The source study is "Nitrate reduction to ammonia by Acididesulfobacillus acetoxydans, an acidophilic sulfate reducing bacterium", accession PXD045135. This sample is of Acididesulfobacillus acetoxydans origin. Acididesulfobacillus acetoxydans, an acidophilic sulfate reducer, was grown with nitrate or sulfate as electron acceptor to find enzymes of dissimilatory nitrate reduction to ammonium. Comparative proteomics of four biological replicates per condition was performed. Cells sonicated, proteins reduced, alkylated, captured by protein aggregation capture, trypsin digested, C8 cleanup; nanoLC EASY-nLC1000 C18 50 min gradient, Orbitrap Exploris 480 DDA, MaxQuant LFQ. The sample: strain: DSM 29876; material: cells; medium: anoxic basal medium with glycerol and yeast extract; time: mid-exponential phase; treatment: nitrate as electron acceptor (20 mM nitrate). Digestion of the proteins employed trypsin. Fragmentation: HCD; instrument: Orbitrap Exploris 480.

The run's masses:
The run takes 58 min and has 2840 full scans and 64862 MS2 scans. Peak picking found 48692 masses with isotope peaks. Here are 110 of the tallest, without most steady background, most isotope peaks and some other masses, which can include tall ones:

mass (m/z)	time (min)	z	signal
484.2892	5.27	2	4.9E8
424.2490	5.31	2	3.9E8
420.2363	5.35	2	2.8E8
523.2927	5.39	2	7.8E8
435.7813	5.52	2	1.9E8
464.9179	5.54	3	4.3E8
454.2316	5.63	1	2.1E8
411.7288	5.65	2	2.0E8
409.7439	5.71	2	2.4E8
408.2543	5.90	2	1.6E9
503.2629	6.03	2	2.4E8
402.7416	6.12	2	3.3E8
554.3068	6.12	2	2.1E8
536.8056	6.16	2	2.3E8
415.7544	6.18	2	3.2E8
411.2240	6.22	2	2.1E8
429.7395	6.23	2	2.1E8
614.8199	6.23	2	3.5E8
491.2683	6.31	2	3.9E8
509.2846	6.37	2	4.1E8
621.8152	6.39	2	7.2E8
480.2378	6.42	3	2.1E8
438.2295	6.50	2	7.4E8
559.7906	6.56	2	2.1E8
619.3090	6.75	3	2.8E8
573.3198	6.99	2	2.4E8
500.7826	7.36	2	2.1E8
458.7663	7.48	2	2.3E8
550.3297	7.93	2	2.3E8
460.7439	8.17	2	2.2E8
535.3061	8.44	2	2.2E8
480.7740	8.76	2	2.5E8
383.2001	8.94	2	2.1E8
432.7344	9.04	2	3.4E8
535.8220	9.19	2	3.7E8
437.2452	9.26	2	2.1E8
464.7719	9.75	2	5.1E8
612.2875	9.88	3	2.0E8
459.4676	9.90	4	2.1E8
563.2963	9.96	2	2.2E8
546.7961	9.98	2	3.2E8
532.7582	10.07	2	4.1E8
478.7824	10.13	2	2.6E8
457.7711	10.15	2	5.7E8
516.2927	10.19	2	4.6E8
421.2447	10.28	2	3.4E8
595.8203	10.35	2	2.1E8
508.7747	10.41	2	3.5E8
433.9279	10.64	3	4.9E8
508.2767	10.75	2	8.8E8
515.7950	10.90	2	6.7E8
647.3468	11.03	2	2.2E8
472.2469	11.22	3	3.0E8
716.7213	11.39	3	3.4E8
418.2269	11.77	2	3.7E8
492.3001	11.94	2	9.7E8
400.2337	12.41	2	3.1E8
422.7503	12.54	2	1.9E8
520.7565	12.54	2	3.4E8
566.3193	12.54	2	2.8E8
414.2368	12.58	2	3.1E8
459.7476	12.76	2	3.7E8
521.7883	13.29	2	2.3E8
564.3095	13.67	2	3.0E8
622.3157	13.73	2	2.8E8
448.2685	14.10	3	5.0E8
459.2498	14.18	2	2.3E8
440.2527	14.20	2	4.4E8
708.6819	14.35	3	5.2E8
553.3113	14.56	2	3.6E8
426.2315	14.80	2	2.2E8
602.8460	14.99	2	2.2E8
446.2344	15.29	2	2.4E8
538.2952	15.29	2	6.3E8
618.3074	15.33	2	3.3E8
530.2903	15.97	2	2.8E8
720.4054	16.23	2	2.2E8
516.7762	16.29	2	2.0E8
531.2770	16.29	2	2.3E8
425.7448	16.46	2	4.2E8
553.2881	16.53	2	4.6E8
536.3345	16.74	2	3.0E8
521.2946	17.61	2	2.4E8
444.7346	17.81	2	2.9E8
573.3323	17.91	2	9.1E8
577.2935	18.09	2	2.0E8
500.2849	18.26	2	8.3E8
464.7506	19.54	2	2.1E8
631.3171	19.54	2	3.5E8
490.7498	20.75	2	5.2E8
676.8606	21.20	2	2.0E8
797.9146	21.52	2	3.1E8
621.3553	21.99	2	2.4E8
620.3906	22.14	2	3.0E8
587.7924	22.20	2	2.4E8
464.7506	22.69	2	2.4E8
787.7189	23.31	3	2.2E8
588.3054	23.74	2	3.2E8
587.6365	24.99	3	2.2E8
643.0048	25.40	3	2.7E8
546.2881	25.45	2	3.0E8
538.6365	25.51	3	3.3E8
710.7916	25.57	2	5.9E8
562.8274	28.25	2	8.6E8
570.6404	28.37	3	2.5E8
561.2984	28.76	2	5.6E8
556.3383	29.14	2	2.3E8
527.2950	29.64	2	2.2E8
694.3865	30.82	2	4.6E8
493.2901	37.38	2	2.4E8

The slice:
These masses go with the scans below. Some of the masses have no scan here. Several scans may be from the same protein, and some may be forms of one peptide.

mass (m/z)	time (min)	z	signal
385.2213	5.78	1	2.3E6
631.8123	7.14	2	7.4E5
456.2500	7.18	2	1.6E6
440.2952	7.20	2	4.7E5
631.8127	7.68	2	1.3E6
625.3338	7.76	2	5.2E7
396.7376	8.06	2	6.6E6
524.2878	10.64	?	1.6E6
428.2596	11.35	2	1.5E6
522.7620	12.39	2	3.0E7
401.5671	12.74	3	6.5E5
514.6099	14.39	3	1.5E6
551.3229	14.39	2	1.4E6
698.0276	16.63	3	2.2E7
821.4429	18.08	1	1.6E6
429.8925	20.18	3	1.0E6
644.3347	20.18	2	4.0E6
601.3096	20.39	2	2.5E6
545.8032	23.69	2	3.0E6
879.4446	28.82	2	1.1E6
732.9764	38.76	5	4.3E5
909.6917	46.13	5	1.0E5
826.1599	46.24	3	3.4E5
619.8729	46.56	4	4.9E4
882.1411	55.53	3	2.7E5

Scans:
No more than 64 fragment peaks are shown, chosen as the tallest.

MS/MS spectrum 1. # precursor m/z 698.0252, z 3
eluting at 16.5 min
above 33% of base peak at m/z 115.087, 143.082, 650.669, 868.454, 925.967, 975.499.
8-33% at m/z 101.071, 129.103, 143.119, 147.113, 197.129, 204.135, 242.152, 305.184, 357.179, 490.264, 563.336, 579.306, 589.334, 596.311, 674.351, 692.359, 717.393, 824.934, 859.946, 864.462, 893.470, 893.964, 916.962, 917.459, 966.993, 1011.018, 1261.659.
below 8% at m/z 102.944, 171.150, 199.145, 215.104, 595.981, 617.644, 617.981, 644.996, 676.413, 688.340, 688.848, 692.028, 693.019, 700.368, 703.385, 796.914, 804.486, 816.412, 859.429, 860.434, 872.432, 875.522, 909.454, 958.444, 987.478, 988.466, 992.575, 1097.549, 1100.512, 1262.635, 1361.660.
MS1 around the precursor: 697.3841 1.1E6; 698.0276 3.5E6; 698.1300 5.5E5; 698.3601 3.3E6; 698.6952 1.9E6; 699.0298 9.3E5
Annotated peaks:
| m/z | ion |
|---|---|
| 147.11 | y1 +K |
| 204.14 | y2 +G |
| 305.18 | y3 +T |
| 490.26 | y5 +GQ |
| 589.33 | y6 +V |
| 717.39 | y7 +Q |
| 864.46 | y8 +F |
| 703.39 | y12^2+ |
| 824.93 | y14^2+ +GW |
| 868.45 | y15^2+ +S |
| 925.97 | y16^2+ +D |
| 617.64 | y16^3+ |
| 975.50 | y17^2+ +V |
| 650.67 | y17^3+ |
| 1011.02 | y18^2+ +A |
| 674.35 | y18^3+ |
| 143.08 | b2 +AA |
| 242.15 | b3 +V |
| 357.18 | b4 +D |
| 1100.51 | b10 |
| 688.34 | b12^2+ +KF |
| 129.10 | y1-18 |
| 700.37 | y7-17 |
| 859.95 | y15-17^2+ |
| 916.96 | y16-18^2+ |
| 917.46 | y16-17^2+ |
| 966.99 | y17-17^2+ |
| 115.09 | a2 |
| 692.03 | prec-18^3+ |
| 215.10 | internal VD |
| 101.07 | imm(Q) |
| 617.98 | y16^3+ iso1 |
| 688.85 | b12^2+ iso1 |
Top candidate: AAVDSGWREQKFQVGQTGK (secure)
From: Electron transfer flavoprotein subunit alpha (DEACI_0460, A0A8S0WVS4)

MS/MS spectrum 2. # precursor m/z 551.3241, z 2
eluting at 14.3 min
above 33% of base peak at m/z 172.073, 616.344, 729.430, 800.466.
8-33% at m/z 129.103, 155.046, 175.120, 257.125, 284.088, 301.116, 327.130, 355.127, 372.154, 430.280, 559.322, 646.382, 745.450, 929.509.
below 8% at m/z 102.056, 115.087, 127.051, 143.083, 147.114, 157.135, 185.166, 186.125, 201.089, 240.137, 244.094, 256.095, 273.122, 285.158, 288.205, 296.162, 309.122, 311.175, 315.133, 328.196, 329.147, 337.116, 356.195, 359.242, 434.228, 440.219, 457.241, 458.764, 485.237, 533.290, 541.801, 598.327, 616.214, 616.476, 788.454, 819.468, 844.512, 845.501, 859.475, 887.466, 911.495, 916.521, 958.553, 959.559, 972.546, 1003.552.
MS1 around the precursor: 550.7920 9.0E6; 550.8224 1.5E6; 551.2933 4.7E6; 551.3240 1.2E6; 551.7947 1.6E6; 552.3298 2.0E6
Annotated peaks:
| m/z | ion |
|---|---|
| 147.11 | y1 +K |
| 434.23 | y4 +GTE |
| 533.29 | y5 +V |
| 646.38 | y6 +L |
| 745.45 | y7 +V |
| 844.51 | y8 +V |
| 958.55 | y9 +N |
| 143.08 | b2 +AA |
| 257.13 | b3 +N |
| 356.20 | b4 +V |
| 129.10 | y1-18 |
| 115.09 | a2 |
| 102.06 | imm(E) |
| 959.56 | y9 iso1 |
Top candidate: AANVVLVGTEK selected as M+1 (probable)
Looks chimeric with: GNEALGEAAIR [z=2] - b2 172.07, y1 175.12, y2 288.21, b3 301.12, y3 359.24, b4 372.15, y4 430.28, b5 485.24, y5 559.32, y6 616.34, y7 729.43, y8 800.47, y9 929.51

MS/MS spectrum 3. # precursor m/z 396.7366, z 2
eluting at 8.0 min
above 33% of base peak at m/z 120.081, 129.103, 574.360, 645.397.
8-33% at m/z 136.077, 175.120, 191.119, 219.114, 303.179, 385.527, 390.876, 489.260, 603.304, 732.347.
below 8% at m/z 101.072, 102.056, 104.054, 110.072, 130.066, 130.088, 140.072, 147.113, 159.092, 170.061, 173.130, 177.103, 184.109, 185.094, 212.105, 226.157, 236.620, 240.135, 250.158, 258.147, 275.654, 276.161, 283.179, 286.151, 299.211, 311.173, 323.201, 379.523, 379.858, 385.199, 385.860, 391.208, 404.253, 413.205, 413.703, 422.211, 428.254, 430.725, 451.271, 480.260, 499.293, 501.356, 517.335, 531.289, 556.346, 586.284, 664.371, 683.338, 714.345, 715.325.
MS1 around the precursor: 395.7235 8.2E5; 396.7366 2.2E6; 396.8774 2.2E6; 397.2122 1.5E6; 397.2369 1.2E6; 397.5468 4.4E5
Annotated peaks:
| m/z | ion |
|---|---|
| 147.11 | y1 +K |
| 404.25 | y3 +KE |
| 517.34 | y4 +L |
| 574.36 | y5 +G |
| 645.40 | y6 +A |
| 323.20 | y6^2+ |
| 219.11 | b2 +FA |
| 129.10 | y1-18 |
| 130.09 | y1-17 |
| 258.15 | y2-18 |
| 556.35 | y5-18 |
| 250.16 | b5-18^2+ |
| 191.12 | a2 |
| 299.21 | internal GLK |
| 428.25 | internal GLKE |
| 102.06 | imm(E) |
| 120.08 | imm(F) |
Top candidate: FAGLKEK (secure)
From: Uroporphyrinogen decarboxylase (DEACI_1350, A0A8S0WFG3)

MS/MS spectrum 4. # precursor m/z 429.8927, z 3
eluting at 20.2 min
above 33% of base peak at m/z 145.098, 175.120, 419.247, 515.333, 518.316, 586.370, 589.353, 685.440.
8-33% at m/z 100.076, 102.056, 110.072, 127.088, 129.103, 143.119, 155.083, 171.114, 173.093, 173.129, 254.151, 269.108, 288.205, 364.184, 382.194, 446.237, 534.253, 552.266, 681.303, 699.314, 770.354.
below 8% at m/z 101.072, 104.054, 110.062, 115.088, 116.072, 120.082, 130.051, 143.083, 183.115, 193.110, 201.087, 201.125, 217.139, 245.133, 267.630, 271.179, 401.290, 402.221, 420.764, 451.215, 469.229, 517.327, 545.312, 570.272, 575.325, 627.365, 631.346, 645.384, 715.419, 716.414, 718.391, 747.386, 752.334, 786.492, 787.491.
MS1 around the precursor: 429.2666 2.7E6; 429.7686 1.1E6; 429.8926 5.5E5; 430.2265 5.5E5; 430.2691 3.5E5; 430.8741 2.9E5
Annotated peaks:
| m/z | ion |
|---|---|
| 175.12 | y1 +R |
| 288.21 | y2 +L |
| 419.25 | y3 +M |
| 518.32 | y4 +V |
| 589.35 | y5 +A |
| 718.39 | y6 +E |
| 269.11 | b2 +HM |
| 382.19 | b3 +L |
| 469.23 | b4 +S |
| 570.27 | b5 +T |
| 699.31 | b6 +E |
| 770.35 | b7 +A |
| 271.18 | y2-17 |
| 402.22 | y3-17 |
| 364.18 | b3-18 |
| 451.22 | b4-18 |
| 552.27 | b5-18 |
| 681.30 | b6-18 |
| 102.06 | imm(E) |
| 104.05 | imm(M) |
| 110.07 | imm(H) |
Top candidate: HMLSTEAVMLR (secure)
From: HD/PDEase domain protein (DEACI_0302, A0A8S0XAC0)
Looks chimeric with: ATVANLLR [z=2] - b2 173.09, y3 401.29, y4 515.33, y5 586.37, y6 685.44, y7 786.49

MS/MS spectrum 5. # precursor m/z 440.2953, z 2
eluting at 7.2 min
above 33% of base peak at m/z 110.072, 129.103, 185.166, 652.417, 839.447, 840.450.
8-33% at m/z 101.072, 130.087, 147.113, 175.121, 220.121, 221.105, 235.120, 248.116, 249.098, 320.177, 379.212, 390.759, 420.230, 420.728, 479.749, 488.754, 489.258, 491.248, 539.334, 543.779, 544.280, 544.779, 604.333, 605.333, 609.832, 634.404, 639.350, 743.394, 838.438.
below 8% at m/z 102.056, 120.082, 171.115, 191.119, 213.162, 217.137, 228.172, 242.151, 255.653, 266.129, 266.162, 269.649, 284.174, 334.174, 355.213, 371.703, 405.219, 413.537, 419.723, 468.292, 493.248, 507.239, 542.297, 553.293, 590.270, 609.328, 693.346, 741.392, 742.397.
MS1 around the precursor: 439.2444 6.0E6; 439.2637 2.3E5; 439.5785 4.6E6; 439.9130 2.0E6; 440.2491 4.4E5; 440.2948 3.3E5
Annotated peaks:
| m/z | ion |
|---|---|
| 147.11 | y1 +K |
| 284.17 | y2 +H |
| 355.21 | y3 +A |
| 468.29 | y4 +L |
| 539.33 | y5 +A |
| 652.42 | y6 +L |
| 390.76 | y7^2+ +K |
| 228.17 | b2 +VK |
| 129.10 | y1-18 |
| 130.09 | y1-17 |
| 266.16 | y2-18 |
| 110.07 | imm(H) |
Top candidate: VKLALAHK (secure)
From: Uroporphyrinogen decarboxylase (DEACI_1350, A0A8S0WFG3)

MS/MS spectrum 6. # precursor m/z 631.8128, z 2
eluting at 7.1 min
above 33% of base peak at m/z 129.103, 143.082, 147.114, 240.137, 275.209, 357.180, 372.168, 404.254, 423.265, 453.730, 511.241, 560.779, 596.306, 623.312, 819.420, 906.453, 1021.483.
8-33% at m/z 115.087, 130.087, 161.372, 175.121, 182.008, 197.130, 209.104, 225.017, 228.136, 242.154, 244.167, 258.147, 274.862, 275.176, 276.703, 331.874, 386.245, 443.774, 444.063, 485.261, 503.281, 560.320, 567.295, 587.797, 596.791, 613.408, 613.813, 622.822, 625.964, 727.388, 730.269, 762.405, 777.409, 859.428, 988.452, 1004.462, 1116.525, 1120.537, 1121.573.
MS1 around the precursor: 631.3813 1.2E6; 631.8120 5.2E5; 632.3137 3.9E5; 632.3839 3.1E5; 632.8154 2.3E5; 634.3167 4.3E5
Compared with scan 1, the neutral mass is about 829.44 Da lighter. The peaks in common include scan 1's b2, b3, b4 and y1. Shifted by that mass, divided by the ion's charge: scan 1's y15^2+ to 453.73 (y7^2+ here), y16^2+ to 511.24 (y8^2+ here), y17^2+ to 560.78 (y9^2+ here), y18^2+ to 596.31 (y10^2+ here).
Annotated peaks:
| m/z | ion |
|---|---|
| 147.11 | y1 +K |
| 275.18 | y2 +Q |
| 560.32 | y4 +RE |
| 762.41 | y5 +W(+15.99) |
| 819.42 | y6 +G |
| 906.45 | y7 +S |
| 453.73 | y7^2+ |
| 1021.48 | y8 +D |
| 511.24 | y8^2+ |
| 1120.54 | y9 +V |
| 560.78 | y9^2+ |
| 596.31 | y10^2+ +A |
| 143.08 | b2 +AA |
| 242.15 | b3 +V |
| 357.18 | b4 +D |
| 859.43 | b8 |
| 988.45 | b9 +E |
| 1116.53 | b10 +Q |
| 129.10 | y1-18 |
| 130.09 | y1-17 |
| 258.15 | y2-17 |
| 1004.46 | y8-17 |
| 115.09 | a2 |
| 622.82 | prec-18^2+ |
| 623.31 | prec-17^2+ |
Top candidate: AAVDSGW(+15.99)REQK (favoured)
From: Electron transfer flavoprotein subunit alpha (DEACI_0460, A0A8S0WVS4), if the peptide is right

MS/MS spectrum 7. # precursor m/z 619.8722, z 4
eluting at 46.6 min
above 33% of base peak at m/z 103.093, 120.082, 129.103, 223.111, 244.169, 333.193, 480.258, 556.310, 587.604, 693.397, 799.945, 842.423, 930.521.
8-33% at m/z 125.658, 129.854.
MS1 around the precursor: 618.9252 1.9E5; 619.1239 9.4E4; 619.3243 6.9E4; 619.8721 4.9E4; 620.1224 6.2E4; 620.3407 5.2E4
Annotated peaks:
| m/z | ion |
|---|---|
| 930.52 | y9 |
| 556.31 | b5 |
| 129.10 | y1-18 |
Top candidate: KLADQIGEPLVGVILGQGVETLVK (uncertain)
From: Electron transfer flavoprotein subunit alpha (DEACI_0460, A0A8S0WVS4), if the peptide is right

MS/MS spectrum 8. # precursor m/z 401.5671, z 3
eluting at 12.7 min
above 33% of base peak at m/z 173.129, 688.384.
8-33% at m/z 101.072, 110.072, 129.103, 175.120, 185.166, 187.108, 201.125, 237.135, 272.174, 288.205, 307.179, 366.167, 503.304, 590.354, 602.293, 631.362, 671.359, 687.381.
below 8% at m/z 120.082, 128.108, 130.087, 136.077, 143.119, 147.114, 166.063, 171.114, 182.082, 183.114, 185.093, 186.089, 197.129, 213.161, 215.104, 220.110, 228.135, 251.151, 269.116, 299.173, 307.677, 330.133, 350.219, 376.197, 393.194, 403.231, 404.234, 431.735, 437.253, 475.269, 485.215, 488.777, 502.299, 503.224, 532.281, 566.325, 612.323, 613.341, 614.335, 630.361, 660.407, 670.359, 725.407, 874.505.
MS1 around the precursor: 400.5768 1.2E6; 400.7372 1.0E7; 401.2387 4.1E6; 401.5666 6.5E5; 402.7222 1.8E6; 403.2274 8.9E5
Annotated peaks:
| m/z | ion |
|---|---|
| 175.12 | y1 +R |
| 376.20 | y4 +GGS |
| 475.27 | y5 +V |
| 612.32 | y6 +H |
| 725.41 | y7 +L |
| 431.74 | y8^2+ +H |
| 566.33 | y11^2+ +GVL |
| 228.14 | b3 +AGV |
| 101.07 | a2 |
| 110.07 | imm(H) |
Top candidate: AGVLHLHVGGSR (probable)
From: Isoaspartyl dipeptidase (DEACI_1380, A0A8S0WFH6)
Looks chimeric with: IGQVDLR [z=2] - b2 171.11, y2 288.21, b3 299.17, y3 403.23, y4 502.30, y5 630.36, y6 687.38

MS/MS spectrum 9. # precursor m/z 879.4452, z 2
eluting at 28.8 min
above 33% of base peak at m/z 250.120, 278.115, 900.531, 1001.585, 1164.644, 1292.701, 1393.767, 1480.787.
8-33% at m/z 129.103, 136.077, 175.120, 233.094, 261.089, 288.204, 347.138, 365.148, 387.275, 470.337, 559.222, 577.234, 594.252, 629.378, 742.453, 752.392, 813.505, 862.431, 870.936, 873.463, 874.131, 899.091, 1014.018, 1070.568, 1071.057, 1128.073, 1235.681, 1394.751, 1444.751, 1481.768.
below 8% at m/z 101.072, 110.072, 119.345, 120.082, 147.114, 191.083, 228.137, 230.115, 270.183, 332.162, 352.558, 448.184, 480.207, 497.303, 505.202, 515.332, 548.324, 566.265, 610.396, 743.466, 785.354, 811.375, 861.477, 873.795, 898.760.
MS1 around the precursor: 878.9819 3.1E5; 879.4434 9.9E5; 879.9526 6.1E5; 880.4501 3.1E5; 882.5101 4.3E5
Annotated peaks:
| m/z | ion |
|---|---|
| 175.12 | y1 +R |
| 288.20 | y2 +I |
| 387.28 | y3 +V |
| 515.33 | y4 +Q |
| 629.38 | y5 +N |
| 742.45 | y6 +L |
| 813.51 | y7 +A |
| 900.53 | y8 +S |
| 1001.59 | y9 +T |
| 1164.64 | y10 +Y |
| 1235.68 | y11 +A |
| 1292.70 | y12 +G |
| 1393.77 | y13 +T |
| 1480.79 | y14 +S |
| 278.12 | b2 +NY |
| 365.15 | b3 +S |
| 594.25 | b6 +TGA |
| 261.09 | b2-17 |
| 347.14 | b3-18 |
| 448.18 | b4-18 |
| 505.20 | b5-18 |
| 577.23 | b6-17 |
| 250.12 | a2 |
| 870.94 | prec-17^2+ |
| 228.14 | internal LN |
| 230.12 | internal TGA |
| 101.07 | imm(Q) |
| 136.08 | imm(Y) |
Top candidate: NYSTGAYTSALNQVIR (secure)
From: Electron transfer flavoprotein subunit alpha (DEACI_0460, A0A8S0WVS4)

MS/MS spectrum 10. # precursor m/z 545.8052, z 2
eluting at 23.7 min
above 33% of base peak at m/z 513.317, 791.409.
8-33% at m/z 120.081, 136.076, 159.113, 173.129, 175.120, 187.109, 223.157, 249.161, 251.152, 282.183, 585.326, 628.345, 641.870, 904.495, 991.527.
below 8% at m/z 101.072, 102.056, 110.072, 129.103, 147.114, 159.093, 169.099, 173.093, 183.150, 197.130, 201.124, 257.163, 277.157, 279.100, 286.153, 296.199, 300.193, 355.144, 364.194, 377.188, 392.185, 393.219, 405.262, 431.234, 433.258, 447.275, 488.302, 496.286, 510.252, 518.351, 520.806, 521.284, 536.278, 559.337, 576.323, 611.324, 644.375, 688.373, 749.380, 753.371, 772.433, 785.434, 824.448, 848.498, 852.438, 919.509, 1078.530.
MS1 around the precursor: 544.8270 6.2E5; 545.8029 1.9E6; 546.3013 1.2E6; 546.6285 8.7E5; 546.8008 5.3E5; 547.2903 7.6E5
Annotated peaks:
| m/z | ion |
|---|---|
| 175.12 | y1 +R |
| 513.32 | y4 +PIQ |
| 257.16 | y4^2+ |
| 628.35 | y5 +D |
| 791.41 | y6 +Y |
| 904.50 | y7 +L |
| 991.53 | y8 +S |
| 187.11 | b2 +VS |
| 300.19 | b3 +L |
| 286.15 | y2-17 |
| 496.29 | y4-17 |
| 611.32 | y5-17 |
| 169.10 | b2-18 |
| 282.18 | b3-18 |
| 159.11 | a2 |
| 173.13 | internal SL-28 |
| 201.12 | internal SL |
| 249.16 | internal LY-28 |
| 277.16 | internal LY |
| 279.10 | internal YD |
| 392.19 | internal LYD |
| 101.07 | imm(Q) |
| 136.08 | imm(Y) |
Top candidate: VSLYDPIQR (secure)
From: Uroporphyrinogen decarboxylase (DEACI_1350, A0A8S0WFG3)

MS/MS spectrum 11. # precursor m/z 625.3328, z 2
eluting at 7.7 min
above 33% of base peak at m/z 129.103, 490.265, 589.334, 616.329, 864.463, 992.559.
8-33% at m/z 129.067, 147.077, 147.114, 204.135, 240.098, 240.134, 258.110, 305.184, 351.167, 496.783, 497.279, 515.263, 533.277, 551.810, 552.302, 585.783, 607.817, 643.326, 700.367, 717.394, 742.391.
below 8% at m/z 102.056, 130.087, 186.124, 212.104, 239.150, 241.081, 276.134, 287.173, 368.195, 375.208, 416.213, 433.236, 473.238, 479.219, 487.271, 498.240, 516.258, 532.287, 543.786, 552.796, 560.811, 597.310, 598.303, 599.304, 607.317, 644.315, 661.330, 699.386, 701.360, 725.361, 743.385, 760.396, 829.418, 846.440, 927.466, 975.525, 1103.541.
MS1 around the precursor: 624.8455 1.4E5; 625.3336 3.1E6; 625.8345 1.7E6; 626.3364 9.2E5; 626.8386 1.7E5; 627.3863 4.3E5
Compared with scan 1, this peptide measures about 842.40 Da lighter. The peaks in common include that scan's y1, y2, y3, y5, y6, y7 and y8. Moved by the same mass: scan 1's b10 to 258.11 (b2 here).
Annotated peaks:
| m/z | ion |
|---|---|
| 147.11 | y1 +K |
| 204.14 | y2 +G |
| 305.18 | y3 +T |
| 490.27 | y5 +GQ |
| 589.33 | y6 +V |
| 717.39 | y7 +Q |
| 864.46 | y8 +F |
| 992.56 | y9 +K |
| 496.78 | y9^2+ |
| 560.81 | y10^2+ +Q |
| 258.11 | b2 +EQ |
| 533.28 | b4 +KF |
| 661.33 | b5 +Q |
| 760.40 | b6 +V |
| 129.10 | y1-18 |
| 130.09 | y1-17 |
| 186.12 | y2-18 |
| 287.17 | y3-18 |
| 416.21 | y4-17 |
| 699.39 | y7-18 |
| 700.37 | y7-17 |
| 975.53 | y9-17 |
| 551.81 | y10-18^2+ |
| 552.30 | y10-17^2+ |
| 240.10 | b2-18 |
| 241.08 | b2-17 |
| 368.20 | b3-18 |
| 515.26 | b4-18 |
| 643.33 | b5-18 |
| 742.39 | b6-18 |
| 927.47 | b8-18 |
| 102.06 | a1 |
| 616.33 | prec-18^2+ |
| 276.13 | internal FQ |
| 532.29 | internal QKFQ |
Top candidate: EQKFQVGQTGK (secure)
From: Electron transfer flavoprotein subunit alpha (DEACI_0460, A0A8S0WVS4)

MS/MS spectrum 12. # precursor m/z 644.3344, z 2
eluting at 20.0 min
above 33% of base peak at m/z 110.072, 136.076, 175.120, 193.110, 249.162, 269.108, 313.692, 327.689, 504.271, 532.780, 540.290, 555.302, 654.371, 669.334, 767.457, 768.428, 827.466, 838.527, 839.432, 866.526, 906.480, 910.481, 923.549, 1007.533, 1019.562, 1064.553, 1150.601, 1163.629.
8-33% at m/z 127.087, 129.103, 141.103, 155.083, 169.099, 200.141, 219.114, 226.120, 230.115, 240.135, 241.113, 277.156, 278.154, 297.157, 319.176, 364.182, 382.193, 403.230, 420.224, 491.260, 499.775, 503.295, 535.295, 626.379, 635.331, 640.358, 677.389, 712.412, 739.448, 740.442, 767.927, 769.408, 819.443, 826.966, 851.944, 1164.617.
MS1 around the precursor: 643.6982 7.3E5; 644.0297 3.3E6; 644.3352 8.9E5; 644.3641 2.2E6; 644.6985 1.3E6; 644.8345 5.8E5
The same neutral mass as scan 4, in a different charge state and at about the same time. The peaks in common include that scan's b2, b3 and y1.
Annotated peaks:
| m/z | ion |
|---|---|
| 175.12 | y1 +R |
| 819.44 | y7 |
| 906.48 | y8 +S |
| 1019.56 | y9 +L |
| 1150.60 | y10 +M |
| 269.11 | b2 +HM |
| 382.19 | b3 +L |
| 364.18 | b3-18 |
| 241.11 | a2 |
| 635.33 | prec-18^2+ |
| 110.07 | imm(H) |
Top candidate: HMLSTEAVMLR (secure)
From: HD/PDEase domain protein (DEACI_0302, A0A8S0XAC0)
Looks chimeric with: IRGNNVLVGPAAVEHLDR [z=3] - y3 403.23, y4 540.29, b5 555.30, b6 654.37, y5 669.33, b7 767.46, b8 866.53, y8 910.48, b9 923.55, y9 1007.53, y10 1064.55, y11 1163.63

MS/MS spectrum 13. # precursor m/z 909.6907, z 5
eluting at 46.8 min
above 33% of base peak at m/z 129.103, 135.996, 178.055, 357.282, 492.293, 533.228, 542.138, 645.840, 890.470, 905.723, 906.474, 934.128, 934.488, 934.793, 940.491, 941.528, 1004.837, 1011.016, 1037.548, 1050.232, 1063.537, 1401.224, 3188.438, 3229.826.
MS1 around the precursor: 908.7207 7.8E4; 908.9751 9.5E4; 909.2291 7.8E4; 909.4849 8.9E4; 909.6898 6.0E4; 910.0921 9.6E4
Annotated peaks: no assignments
Top candidate: no confident match

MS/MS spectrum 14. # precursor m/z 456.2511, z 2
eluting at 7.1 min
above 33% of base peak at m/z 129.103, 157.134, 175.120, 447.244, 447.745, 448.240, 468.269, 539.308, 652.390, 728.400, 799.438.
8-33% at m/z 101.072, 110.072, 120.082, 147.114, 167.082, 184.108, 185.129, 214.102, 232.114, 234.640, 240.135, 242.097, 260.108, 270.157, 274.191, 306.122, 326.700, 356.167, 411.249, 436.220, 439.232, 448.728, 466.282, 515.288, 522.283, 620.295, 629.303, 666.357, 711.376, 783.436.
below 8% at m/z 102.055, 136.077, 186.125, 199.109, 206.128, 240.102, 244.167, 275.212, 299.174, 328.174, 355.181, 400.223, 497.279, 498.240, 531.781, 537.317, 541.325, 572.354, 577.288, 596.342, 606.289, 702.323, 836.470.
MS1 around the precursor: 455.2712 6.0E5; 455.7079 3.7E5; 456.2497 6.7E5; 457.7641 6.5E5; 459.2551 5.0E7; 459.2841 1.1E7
Annotated peaks:
| m/z | ion |
|---|---|
| 175.12 | y1 +R |
| 274.19 | y2 +V |
| 411.25 | y3 +H |
| 468.27 | y4 +G |
| 234.64 | y4^2+ |
| 539.31 | y5 +A |
| 270.16 | y5^2+ |
| 652.39 | y6 +L |
| 326.70 | y6^2+ |
| 783.44 | y7 +M |
| 260.11 | b2 +QM |
| 522.28 | y5-17 |
| 242.10 | b2-18 |
| 355.18 | b3-18 |
| 356.17 | b3-17 |
| 620.30 | b6-18 |
| 101.07 | a1 |
| 232.11 | a2 |
| 447.24 | prec-18^2+ |
| 157.13 | internal LA-28 |
| 185.13 | internal LA |
| 110.07 | imm(H) |
Top candidate: QMLAGHVR (secure)
From: ParE toxin of type II toxin-antitoxin system, parDE (DEACI_2611, A0A8S0WZL2)

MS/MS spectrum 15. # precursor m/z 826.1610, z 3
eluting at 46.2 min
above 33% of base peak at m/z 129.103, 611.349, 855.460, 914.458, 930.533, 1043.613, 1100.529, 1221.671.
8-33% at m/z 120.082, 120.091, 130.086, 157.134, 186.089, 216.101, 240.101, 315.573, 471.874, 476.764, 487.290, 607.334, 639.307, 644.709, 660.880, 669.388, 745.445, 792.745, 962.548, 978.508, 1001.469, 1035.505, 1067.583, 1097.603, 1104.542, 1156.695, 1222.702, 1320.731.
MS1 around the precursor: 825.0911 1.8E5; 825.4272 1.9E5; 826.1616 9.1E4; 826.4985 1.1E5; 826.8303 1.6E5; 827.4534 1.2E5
Annotated peaks:
| m/z | ion |
|---|---|
| 745.45 | y7 |
| 930.53 | y9 +GQ |
| 1043.61 | y10 +L |
| 1156.70 | y11 +I |
| 669.39 | b6 |
| 855.46 | b8 +GE |
| 476.76 | b9^2+ +P |
| 1221.67 | b12 +LVG |
| 611.35 | b12^2+ |
| 1320.73 | b13 +V |
| 660.88 | b13^2+ |
| 129.10 | y1-18 |
| 130.09 | y1-17 |
| 186.09 | internal GQ |
Top candidate: KLADQIGEPLVGVILGQGVETLVK (probable)
From: Electron transfer flavoprotein subunit alpha (DEACI_0460, A0A8S0WVS4)

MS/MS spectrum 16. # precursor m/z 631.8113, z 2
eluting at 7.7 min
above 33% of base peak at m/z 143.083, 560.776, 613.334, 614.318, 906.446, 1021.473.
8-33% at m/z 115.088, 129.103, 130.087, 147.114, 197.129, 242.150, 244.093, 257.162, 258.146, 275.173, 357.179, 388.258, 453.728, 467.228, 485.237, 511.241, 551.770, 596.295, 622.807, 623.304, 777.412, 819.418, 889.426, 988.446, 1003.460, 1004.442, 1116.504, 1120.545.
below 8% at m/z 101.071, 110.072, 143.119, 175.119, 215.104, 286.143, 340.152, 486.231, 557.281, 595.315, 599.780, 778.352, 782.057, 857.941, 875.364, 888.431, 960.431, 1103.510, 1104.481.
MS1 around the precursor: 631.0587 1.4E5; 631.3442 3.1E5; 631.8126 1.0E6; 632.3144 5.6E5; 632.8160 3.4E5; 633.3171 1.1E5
Compared with scan 1, this peptide measures about 829.45 Da lighter. The peaks in common include that scan's b2, b3, b4 and y1. Moved by the same mass, divided by the ion's charge: scan 1's y15^2+ to 453.73 (y7^2+ here), y16^2+ to 511.24 (y8^2+ here), y17^2+ to 560.78 (y9^2+ here), y18^2+ to 596.30 (y10^2+ here).
Annotated peaks:
| m/z | ion |
|---|---|
| 147.11 | y1 +K |
| 275.17 | y2 +Q |
| 819.42 | y6 |
| 906.45 | y7 +S |
| 453.73 | y7^2+ |
| 1021.47 | y8 +D |
| 511.24 | y8^2+ |
| 1120.55 | y9 +V |
| 560.78 | y9^2+ |
| 596.30 | y10^2+ +A |
| 143.08 | b2 +AA |
| 242.15 | b3 +V |
| 357.18 | b4 +D |
| 988.45 | b9 |
| 1116.50 | b10 +Q |
| 129.10 | y1-18 |
| 130.09 | y1-17 |
| 257.16 | y2-18 |
| 258.15 | y2-17 |
| 888.43 | y7-18 |
| 889.43 | y7-17 |
| 1003.46 | y8-18 |
| 1004.44 | y8-17 |
| 1103.51 | y9-17 |
| 551.77 | y9-18^2+ |
| 115.09 | a2 |
| 622.81 | prec-18^2+ |
| 623.30 | prec-17^2+ |
| 215.10 | internal VD |
| 286.14 | internal AVD |
| 101.07 | imm(Q) |
Top candidate: AAVDSGW(+15.99)REQK (favoured)
From: Electron transfer flavoprotein subunit alpha (DEACI_0460, A0A8S0WVS4), if the peptide is right

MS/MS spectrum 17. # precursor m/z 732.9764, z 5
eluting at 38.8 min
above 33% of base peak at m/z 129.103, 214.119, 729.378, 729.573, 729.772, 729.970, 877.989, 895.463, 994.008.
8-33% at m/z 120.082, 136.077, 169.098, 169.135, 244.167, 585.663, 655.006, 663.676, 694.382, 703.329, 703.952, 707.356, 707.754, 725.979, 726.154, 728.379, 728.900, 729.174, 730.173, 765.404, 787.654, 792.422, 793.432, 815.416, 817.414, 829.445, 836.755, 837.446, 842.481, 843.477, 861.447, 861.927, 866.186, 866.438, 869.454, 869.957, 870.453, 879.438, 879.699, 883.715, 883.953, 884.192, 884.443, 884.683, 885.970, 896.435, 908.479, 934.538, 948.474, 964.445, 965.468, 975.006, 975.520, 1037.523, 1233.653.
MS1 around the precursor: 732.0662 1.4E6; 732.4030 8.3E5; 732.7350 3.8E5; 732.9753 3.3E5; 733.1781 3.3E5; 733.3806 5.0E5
Annotated peaks: no assignments
Top candidate: unknown

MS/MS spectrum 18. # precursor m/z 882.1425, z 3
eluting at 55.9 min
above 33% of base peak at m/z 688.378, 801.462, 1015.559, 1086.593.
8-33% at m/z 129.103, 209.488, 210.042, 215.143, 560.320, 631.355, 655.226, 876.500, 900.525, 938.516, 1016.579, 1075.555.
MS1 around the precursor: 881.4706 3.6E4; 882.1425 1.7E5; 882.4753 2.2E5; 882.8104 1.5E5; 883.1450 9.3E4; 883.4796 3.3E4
Annotated peaks:
| m/z | ion |
|---|---|
| 560.32 | y6 |
| 631.36 | y7 +A |
| 688.38 | y8 +G |
| 801.46 | y9 +I |
| 900.53 | y10 +V |
| 1015.56 | y11 +D |
| 1086.59 | y12 +A |
Top candidate: GMKGPENFTILEQLADVIGAAVGASR (probable)
From: Electron transfer flavoprotein subunit alpha (DEACI_0460, A0A8S0WVS4)

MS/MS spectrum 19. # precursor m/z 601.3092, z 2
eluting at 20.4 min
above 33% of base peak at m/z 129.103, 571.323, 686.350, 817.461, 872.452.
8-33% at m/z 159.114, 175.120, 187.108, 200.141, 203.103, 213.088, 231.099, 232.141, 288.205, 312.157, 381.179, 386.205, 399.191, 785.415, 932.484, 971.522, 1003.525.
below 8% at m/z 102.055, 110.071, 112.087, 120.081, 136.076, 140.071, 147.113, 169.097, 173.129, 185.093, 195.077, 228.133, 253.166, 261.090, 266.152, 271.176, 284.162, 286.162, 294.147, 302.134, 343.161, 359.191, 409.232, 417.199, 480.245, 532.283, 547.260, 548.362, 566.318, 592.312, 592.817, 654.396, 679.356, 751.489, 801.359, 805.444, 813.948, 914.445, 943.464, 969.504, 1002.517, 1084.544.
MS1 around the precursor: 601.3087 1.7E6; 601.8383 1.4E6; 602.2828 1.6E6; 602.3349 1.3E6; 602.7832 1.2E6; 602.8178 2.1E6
Annotated peaks:
| m/z | ion |
|---|---|
| 175.12 | y1 +R |
| 288.21 | y2 +L |
| 571.32 | y5 +PAD |
| 286.16 | y5^2+ |
| 686.35 | y6 +D |
| 785.42 | y7 +V |
| 872.45 | y8 +S |
| 971.52 | y9 +V |
| 231.10 | b2 +ET |
| 417.20 | b4 +VS |
| 271.18 | y2-17 |
| 386.21 | y3-17 |
| 213.09 | b2-18 |
| 312.16 | b3-18 |
| 399.19 | b4-18 |
| 102.06 | a1 |
| 203.10 | a2 |
| 159.11 | internal VS-28 |
| 169.10 | internal PA |
| 187.11 | internal VS |
| 302.13 | internal SVD |
| 112.09 | imm(R-17) |
Top candidate: ETVSVDPADLR (secure)
From: Electron transfer flavoprotein subunit alpha (DEACI_0460, A0A8S0WVS4)
Looks chimeric with: AKADPGDIIFR [z=2] - b2 200.14, y4 548.36, y7 817.46, y8 932.48, y9 1003.53

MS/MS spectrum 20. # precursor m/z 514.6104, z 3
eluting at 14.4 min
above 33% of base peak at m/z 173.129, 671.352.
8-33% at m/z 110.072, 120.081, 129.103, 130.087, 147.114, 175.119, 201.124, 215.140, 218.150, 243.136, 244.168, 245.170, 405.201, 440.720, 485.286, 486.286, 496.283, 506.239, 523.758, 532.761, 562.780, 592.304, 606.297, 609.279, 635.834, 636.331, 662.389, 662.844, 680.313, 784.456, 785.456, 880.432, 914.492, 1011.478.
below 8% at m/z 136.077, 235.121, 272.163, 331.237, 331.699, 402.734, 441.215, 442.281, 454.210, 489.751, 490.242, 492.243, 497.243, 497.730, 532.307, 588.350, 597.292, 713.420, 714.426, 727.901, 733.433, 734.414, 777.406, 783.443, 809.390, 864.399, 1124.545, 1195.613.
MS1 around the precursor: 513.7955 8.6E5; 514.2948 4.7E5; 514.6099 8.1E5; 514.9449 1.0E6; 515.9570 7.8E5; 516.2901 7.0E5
Annotated peaks:
| m/z | ion |
|---|---|
| 147.11 | y1 +K |
| 218.15 | y2 +A |
| 331.24 | y3 +L |
| 662.39 | y6 +PSF |
| 331.70 | y6^2+ |
| 733.43 | y7 +A |
| 635.83 | y11^2+ |
| 671.35 | y12^2+ +A |
| 727.90 | y13^2+ +L |
| 201.12 | b2 +SL |
| 272.16 | b3 +A |
| 809.39 | b7 |
| 405.20 | b7^2+ |
| 880.43 | b8 +A |
| 440.72 | b8^2+ |
| 532.76 | b10^2+ +PS |
| 606.30 | b11^2+ +F |
| 662.84 | b12^2+ +L |
| 129.10 | y1-18 |
| 130.09 | y1-17 |
| 523.76 | b10-18^2+ |
| 597.29 | b11-18^2+ |
| 173.13 | a2 |
| 244.17 | a3 |
| 110.07 | imm(H) |
| 120.08 | imm(F) |
| 636.33 | y11^2+ iso1 |
Top candidate: SLAERHDAPSFLAK (secure)
From: Amino acid permease, conserved site (DEACI_2840, A0A8S0XYG7)

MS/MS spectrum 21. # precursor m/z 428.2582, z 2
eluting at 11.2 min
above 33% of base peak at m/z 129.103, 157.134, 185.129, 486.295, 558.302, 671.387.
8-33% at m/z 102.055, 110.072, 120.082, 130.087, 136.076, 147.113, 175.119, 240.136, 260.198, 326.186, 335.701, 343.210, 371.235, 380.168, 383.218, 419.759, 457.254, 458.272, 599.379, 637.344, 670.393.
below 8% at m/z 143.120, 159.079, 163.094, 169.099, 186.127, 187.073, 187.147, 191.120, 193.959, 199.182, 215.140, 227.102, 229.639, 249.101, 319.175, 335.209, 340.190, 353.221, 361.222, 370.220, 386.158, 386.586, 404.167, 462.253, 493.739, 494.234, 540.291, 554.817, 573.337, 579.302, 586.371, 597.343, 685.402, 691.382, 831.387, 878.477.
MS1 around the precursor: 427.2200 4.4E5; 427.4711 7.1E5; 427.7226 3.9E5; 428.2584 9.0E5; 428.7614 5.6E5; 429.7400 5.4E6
Annotated peaks:
| m/z | ion |
|---|---|
| 175.12 | y1 +R |
| 343.21 | y3 +PA |
| 457.25 | y4 +N |
| 558.30 | y5 +T |
| 671.39 | y6 +I |
| 185.13 | b2 +AL |
| 326.19 | y3-17 |
| 540.29 | y5-18 |
| 157.13 | a2 |
| 169.10 | internal PA |
| 187.15 | internal IT-28 |
| 215.14 | internal IT |
Top candidate: ALITNPAR (secure)
From: Amino acid permease, conserved site (DEACI_2840, A0A8S0XYG7)

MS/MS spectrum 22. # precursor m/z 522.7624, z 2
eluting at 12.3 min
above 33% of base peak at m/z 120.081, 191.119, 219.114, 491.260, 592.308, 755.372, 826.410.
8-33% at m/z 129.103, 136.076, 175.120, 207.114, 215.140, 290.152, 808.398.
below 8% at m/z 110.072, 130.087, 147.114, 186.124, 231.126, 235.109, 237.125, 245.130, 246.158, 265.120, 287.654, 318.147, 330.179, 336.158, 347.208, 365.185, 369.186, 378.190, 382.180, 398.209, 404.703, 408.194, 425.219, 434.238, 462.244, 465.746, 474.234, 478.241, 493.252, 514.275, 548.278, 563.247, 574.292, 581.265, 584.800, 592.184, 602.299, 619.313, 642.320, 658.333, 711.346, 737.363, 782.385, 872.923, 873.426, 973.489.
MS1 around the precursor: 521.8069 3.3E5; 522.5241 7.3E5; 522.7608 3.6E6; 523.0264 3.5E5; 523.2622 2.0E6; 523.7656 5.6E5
Annotated peaks:
| m/z | ion |
|---|---|
| 175.12 | y1 +R |
| 246.16 | y2 +A |
| 347.21 | y3 +T |
| 434.24 | y4 +S |
| 491.26 | y5 +G |
| 592.31 | y6 +T |
| 755.37 | y7 +Y |
| 378.19 | y7^2+ |
| 826.41 | y8 +A |
| 219.11 | b2 +AF |
| 290.15 | b3 +A |
| 330.18 | y3-17 |
| 474.23 | y5-17 |
| 237.13 | y5-18^2+ |
| 574.29 | y6-18 |
| 287.65 | y6-18^2+ |
| 737.36 | y7-18 |
| 369.19 | y7-18^2+ |
| 808.40 | y8-18 |
| 404.70 | y8-18^2+ |
| 478.24 | y9-18^2+ |
| 191.12 | a2 |
| 207.11 | internal AY-28 |
| 235.11 | internal AY |
| 265.12 | internal YT |
| 318.15 | internal AYT-18 |
| 336.16 | internal AYT |
| 382.18 | internal FAY |
| 120.08 | imm(F) |
| 136.08 | imm(Y) |
Top candidate: AFAYTGSTAR (secure)
From: Electron transfer flavoprotein subunit alpha (DEACI_0460, A0A8S0WVS4)

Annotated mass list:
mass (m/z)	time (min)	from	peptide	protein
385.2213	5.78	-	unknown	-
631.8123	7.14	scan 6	AAVDSGW(+15.99)REQK (uncertain)	Electron transfer flavoprotein subunit alpha (A0A8S0WVS4), if the peptide is right
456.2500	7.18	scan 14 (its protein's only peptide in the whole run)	QMLAGHVR	ParE toxin of type II toxin-antitoxin system, parDE (A0A8S0WZL2) (rests on one peptide)
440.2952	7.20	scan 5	VKLALAHK	Uroporphyrinogen decarboxylase (A0A8S0WFG3)
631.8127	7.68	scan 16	AAVDSGW(+15.99)REQK (uncertain)	Electron transfer flavoprotein subunit alpha (A0A8S0WVS4), if the peptide is right
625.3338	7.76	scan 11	EQKFQVGQTGK	Electron transfer flavoprotein subunit alpha (A0A8S0WVS4)
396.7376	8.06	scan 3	FAGLKEK	Uroporphyrinogen decarboxylase (A0A8S0WFG3)
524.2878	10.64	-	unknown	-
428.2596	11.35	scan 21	ALITNPAR	Amino acid permease, conserved site (A0A8S0XYG7)
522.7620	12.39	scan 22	AFAYTGSTAR	Electron transfer flavoprotein subunit alpha (A0A8S0WVS4)
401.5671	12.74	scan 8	AGVLHLHVGGSR	Isoaspartyl dipeptidase (A0A8S0WFH6)
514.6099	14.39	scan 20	SLAERHDAPSFLAK	Amino acid permease, conserved site (A0A8S0XYG7)
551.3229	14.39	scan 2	AANVVLVGTEK selected as M+1	-
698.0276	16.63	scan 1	AAVDSGWREQKFQVGQTGK	Electron transfer flavoprotein subunit alpha (A0A8S0WVS4)
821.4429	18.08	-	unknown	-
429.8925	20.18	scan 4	HMLSTEAVMLR	HD/PDEase domain protein (A0A8S0XAC0)
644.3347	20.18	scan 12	HMLSTEAVMLR	HD/PDEase domain protein (A0A8S0XAC0)
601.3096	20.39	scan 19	ETVSVDPADLR	Electron transfer flavoprotein subunit alpha (A0A8S0WVS4)
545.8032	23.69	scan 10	VSLYDPIQR	Uroporphyrinogen decarboxylase (A0A8S0WFG3)
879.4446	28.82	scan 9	NYSTGAYTSALNQVIR	Electron transfer flavoprotein subunit alpha (A0A8S0WVS4)
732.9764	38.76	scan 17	unknown	-
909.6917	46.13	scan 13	unknown	-
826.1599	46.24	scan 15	KLADQIGEPLVGVILGQGVETLVK	Electron transfer flavoprotein subunit alpha (A0A8S0WVS4)
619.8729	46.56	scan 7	KLADQIGEPLVGVILGQGVETLVK (uncertain)	Electron transfer flavoprotein subunit alpha (A0A8S0WVS4), if the peptide is right
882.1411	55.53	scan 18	GMKGPENFTILEQLADVIGAAVGASR	Electron transfer flavoprotein subunit alpha (A0A8S0WVS4)

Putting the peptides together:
- Scans 1, 9, 11, 15, 18, 19 and 22: 7 peptides of Electron transfer flavoprotein subunit alpha (DEACI_0460, A0A8S0WVS4). These scans cover residues 29-52, 72-87, 143-152, 179-189 and 217-261 of its 329 residues. Scans 6, 7 and 16 may belong here too.
- Scans 3, 5 and 10: 3 peptides of Uroporphyrinogen decarboxylase (DEACI_1350, A0A8S0WFG3). These scans cover residues 7-14, 48-56 and 137-143 of its 375 residues.
- Scans 20 and 21: 2 peptides of Amino acid permease, conserved site (DEACI_2840, A0A8S0XYG7). These scans cover residues 8-15 and 333-346 of its 476 residues.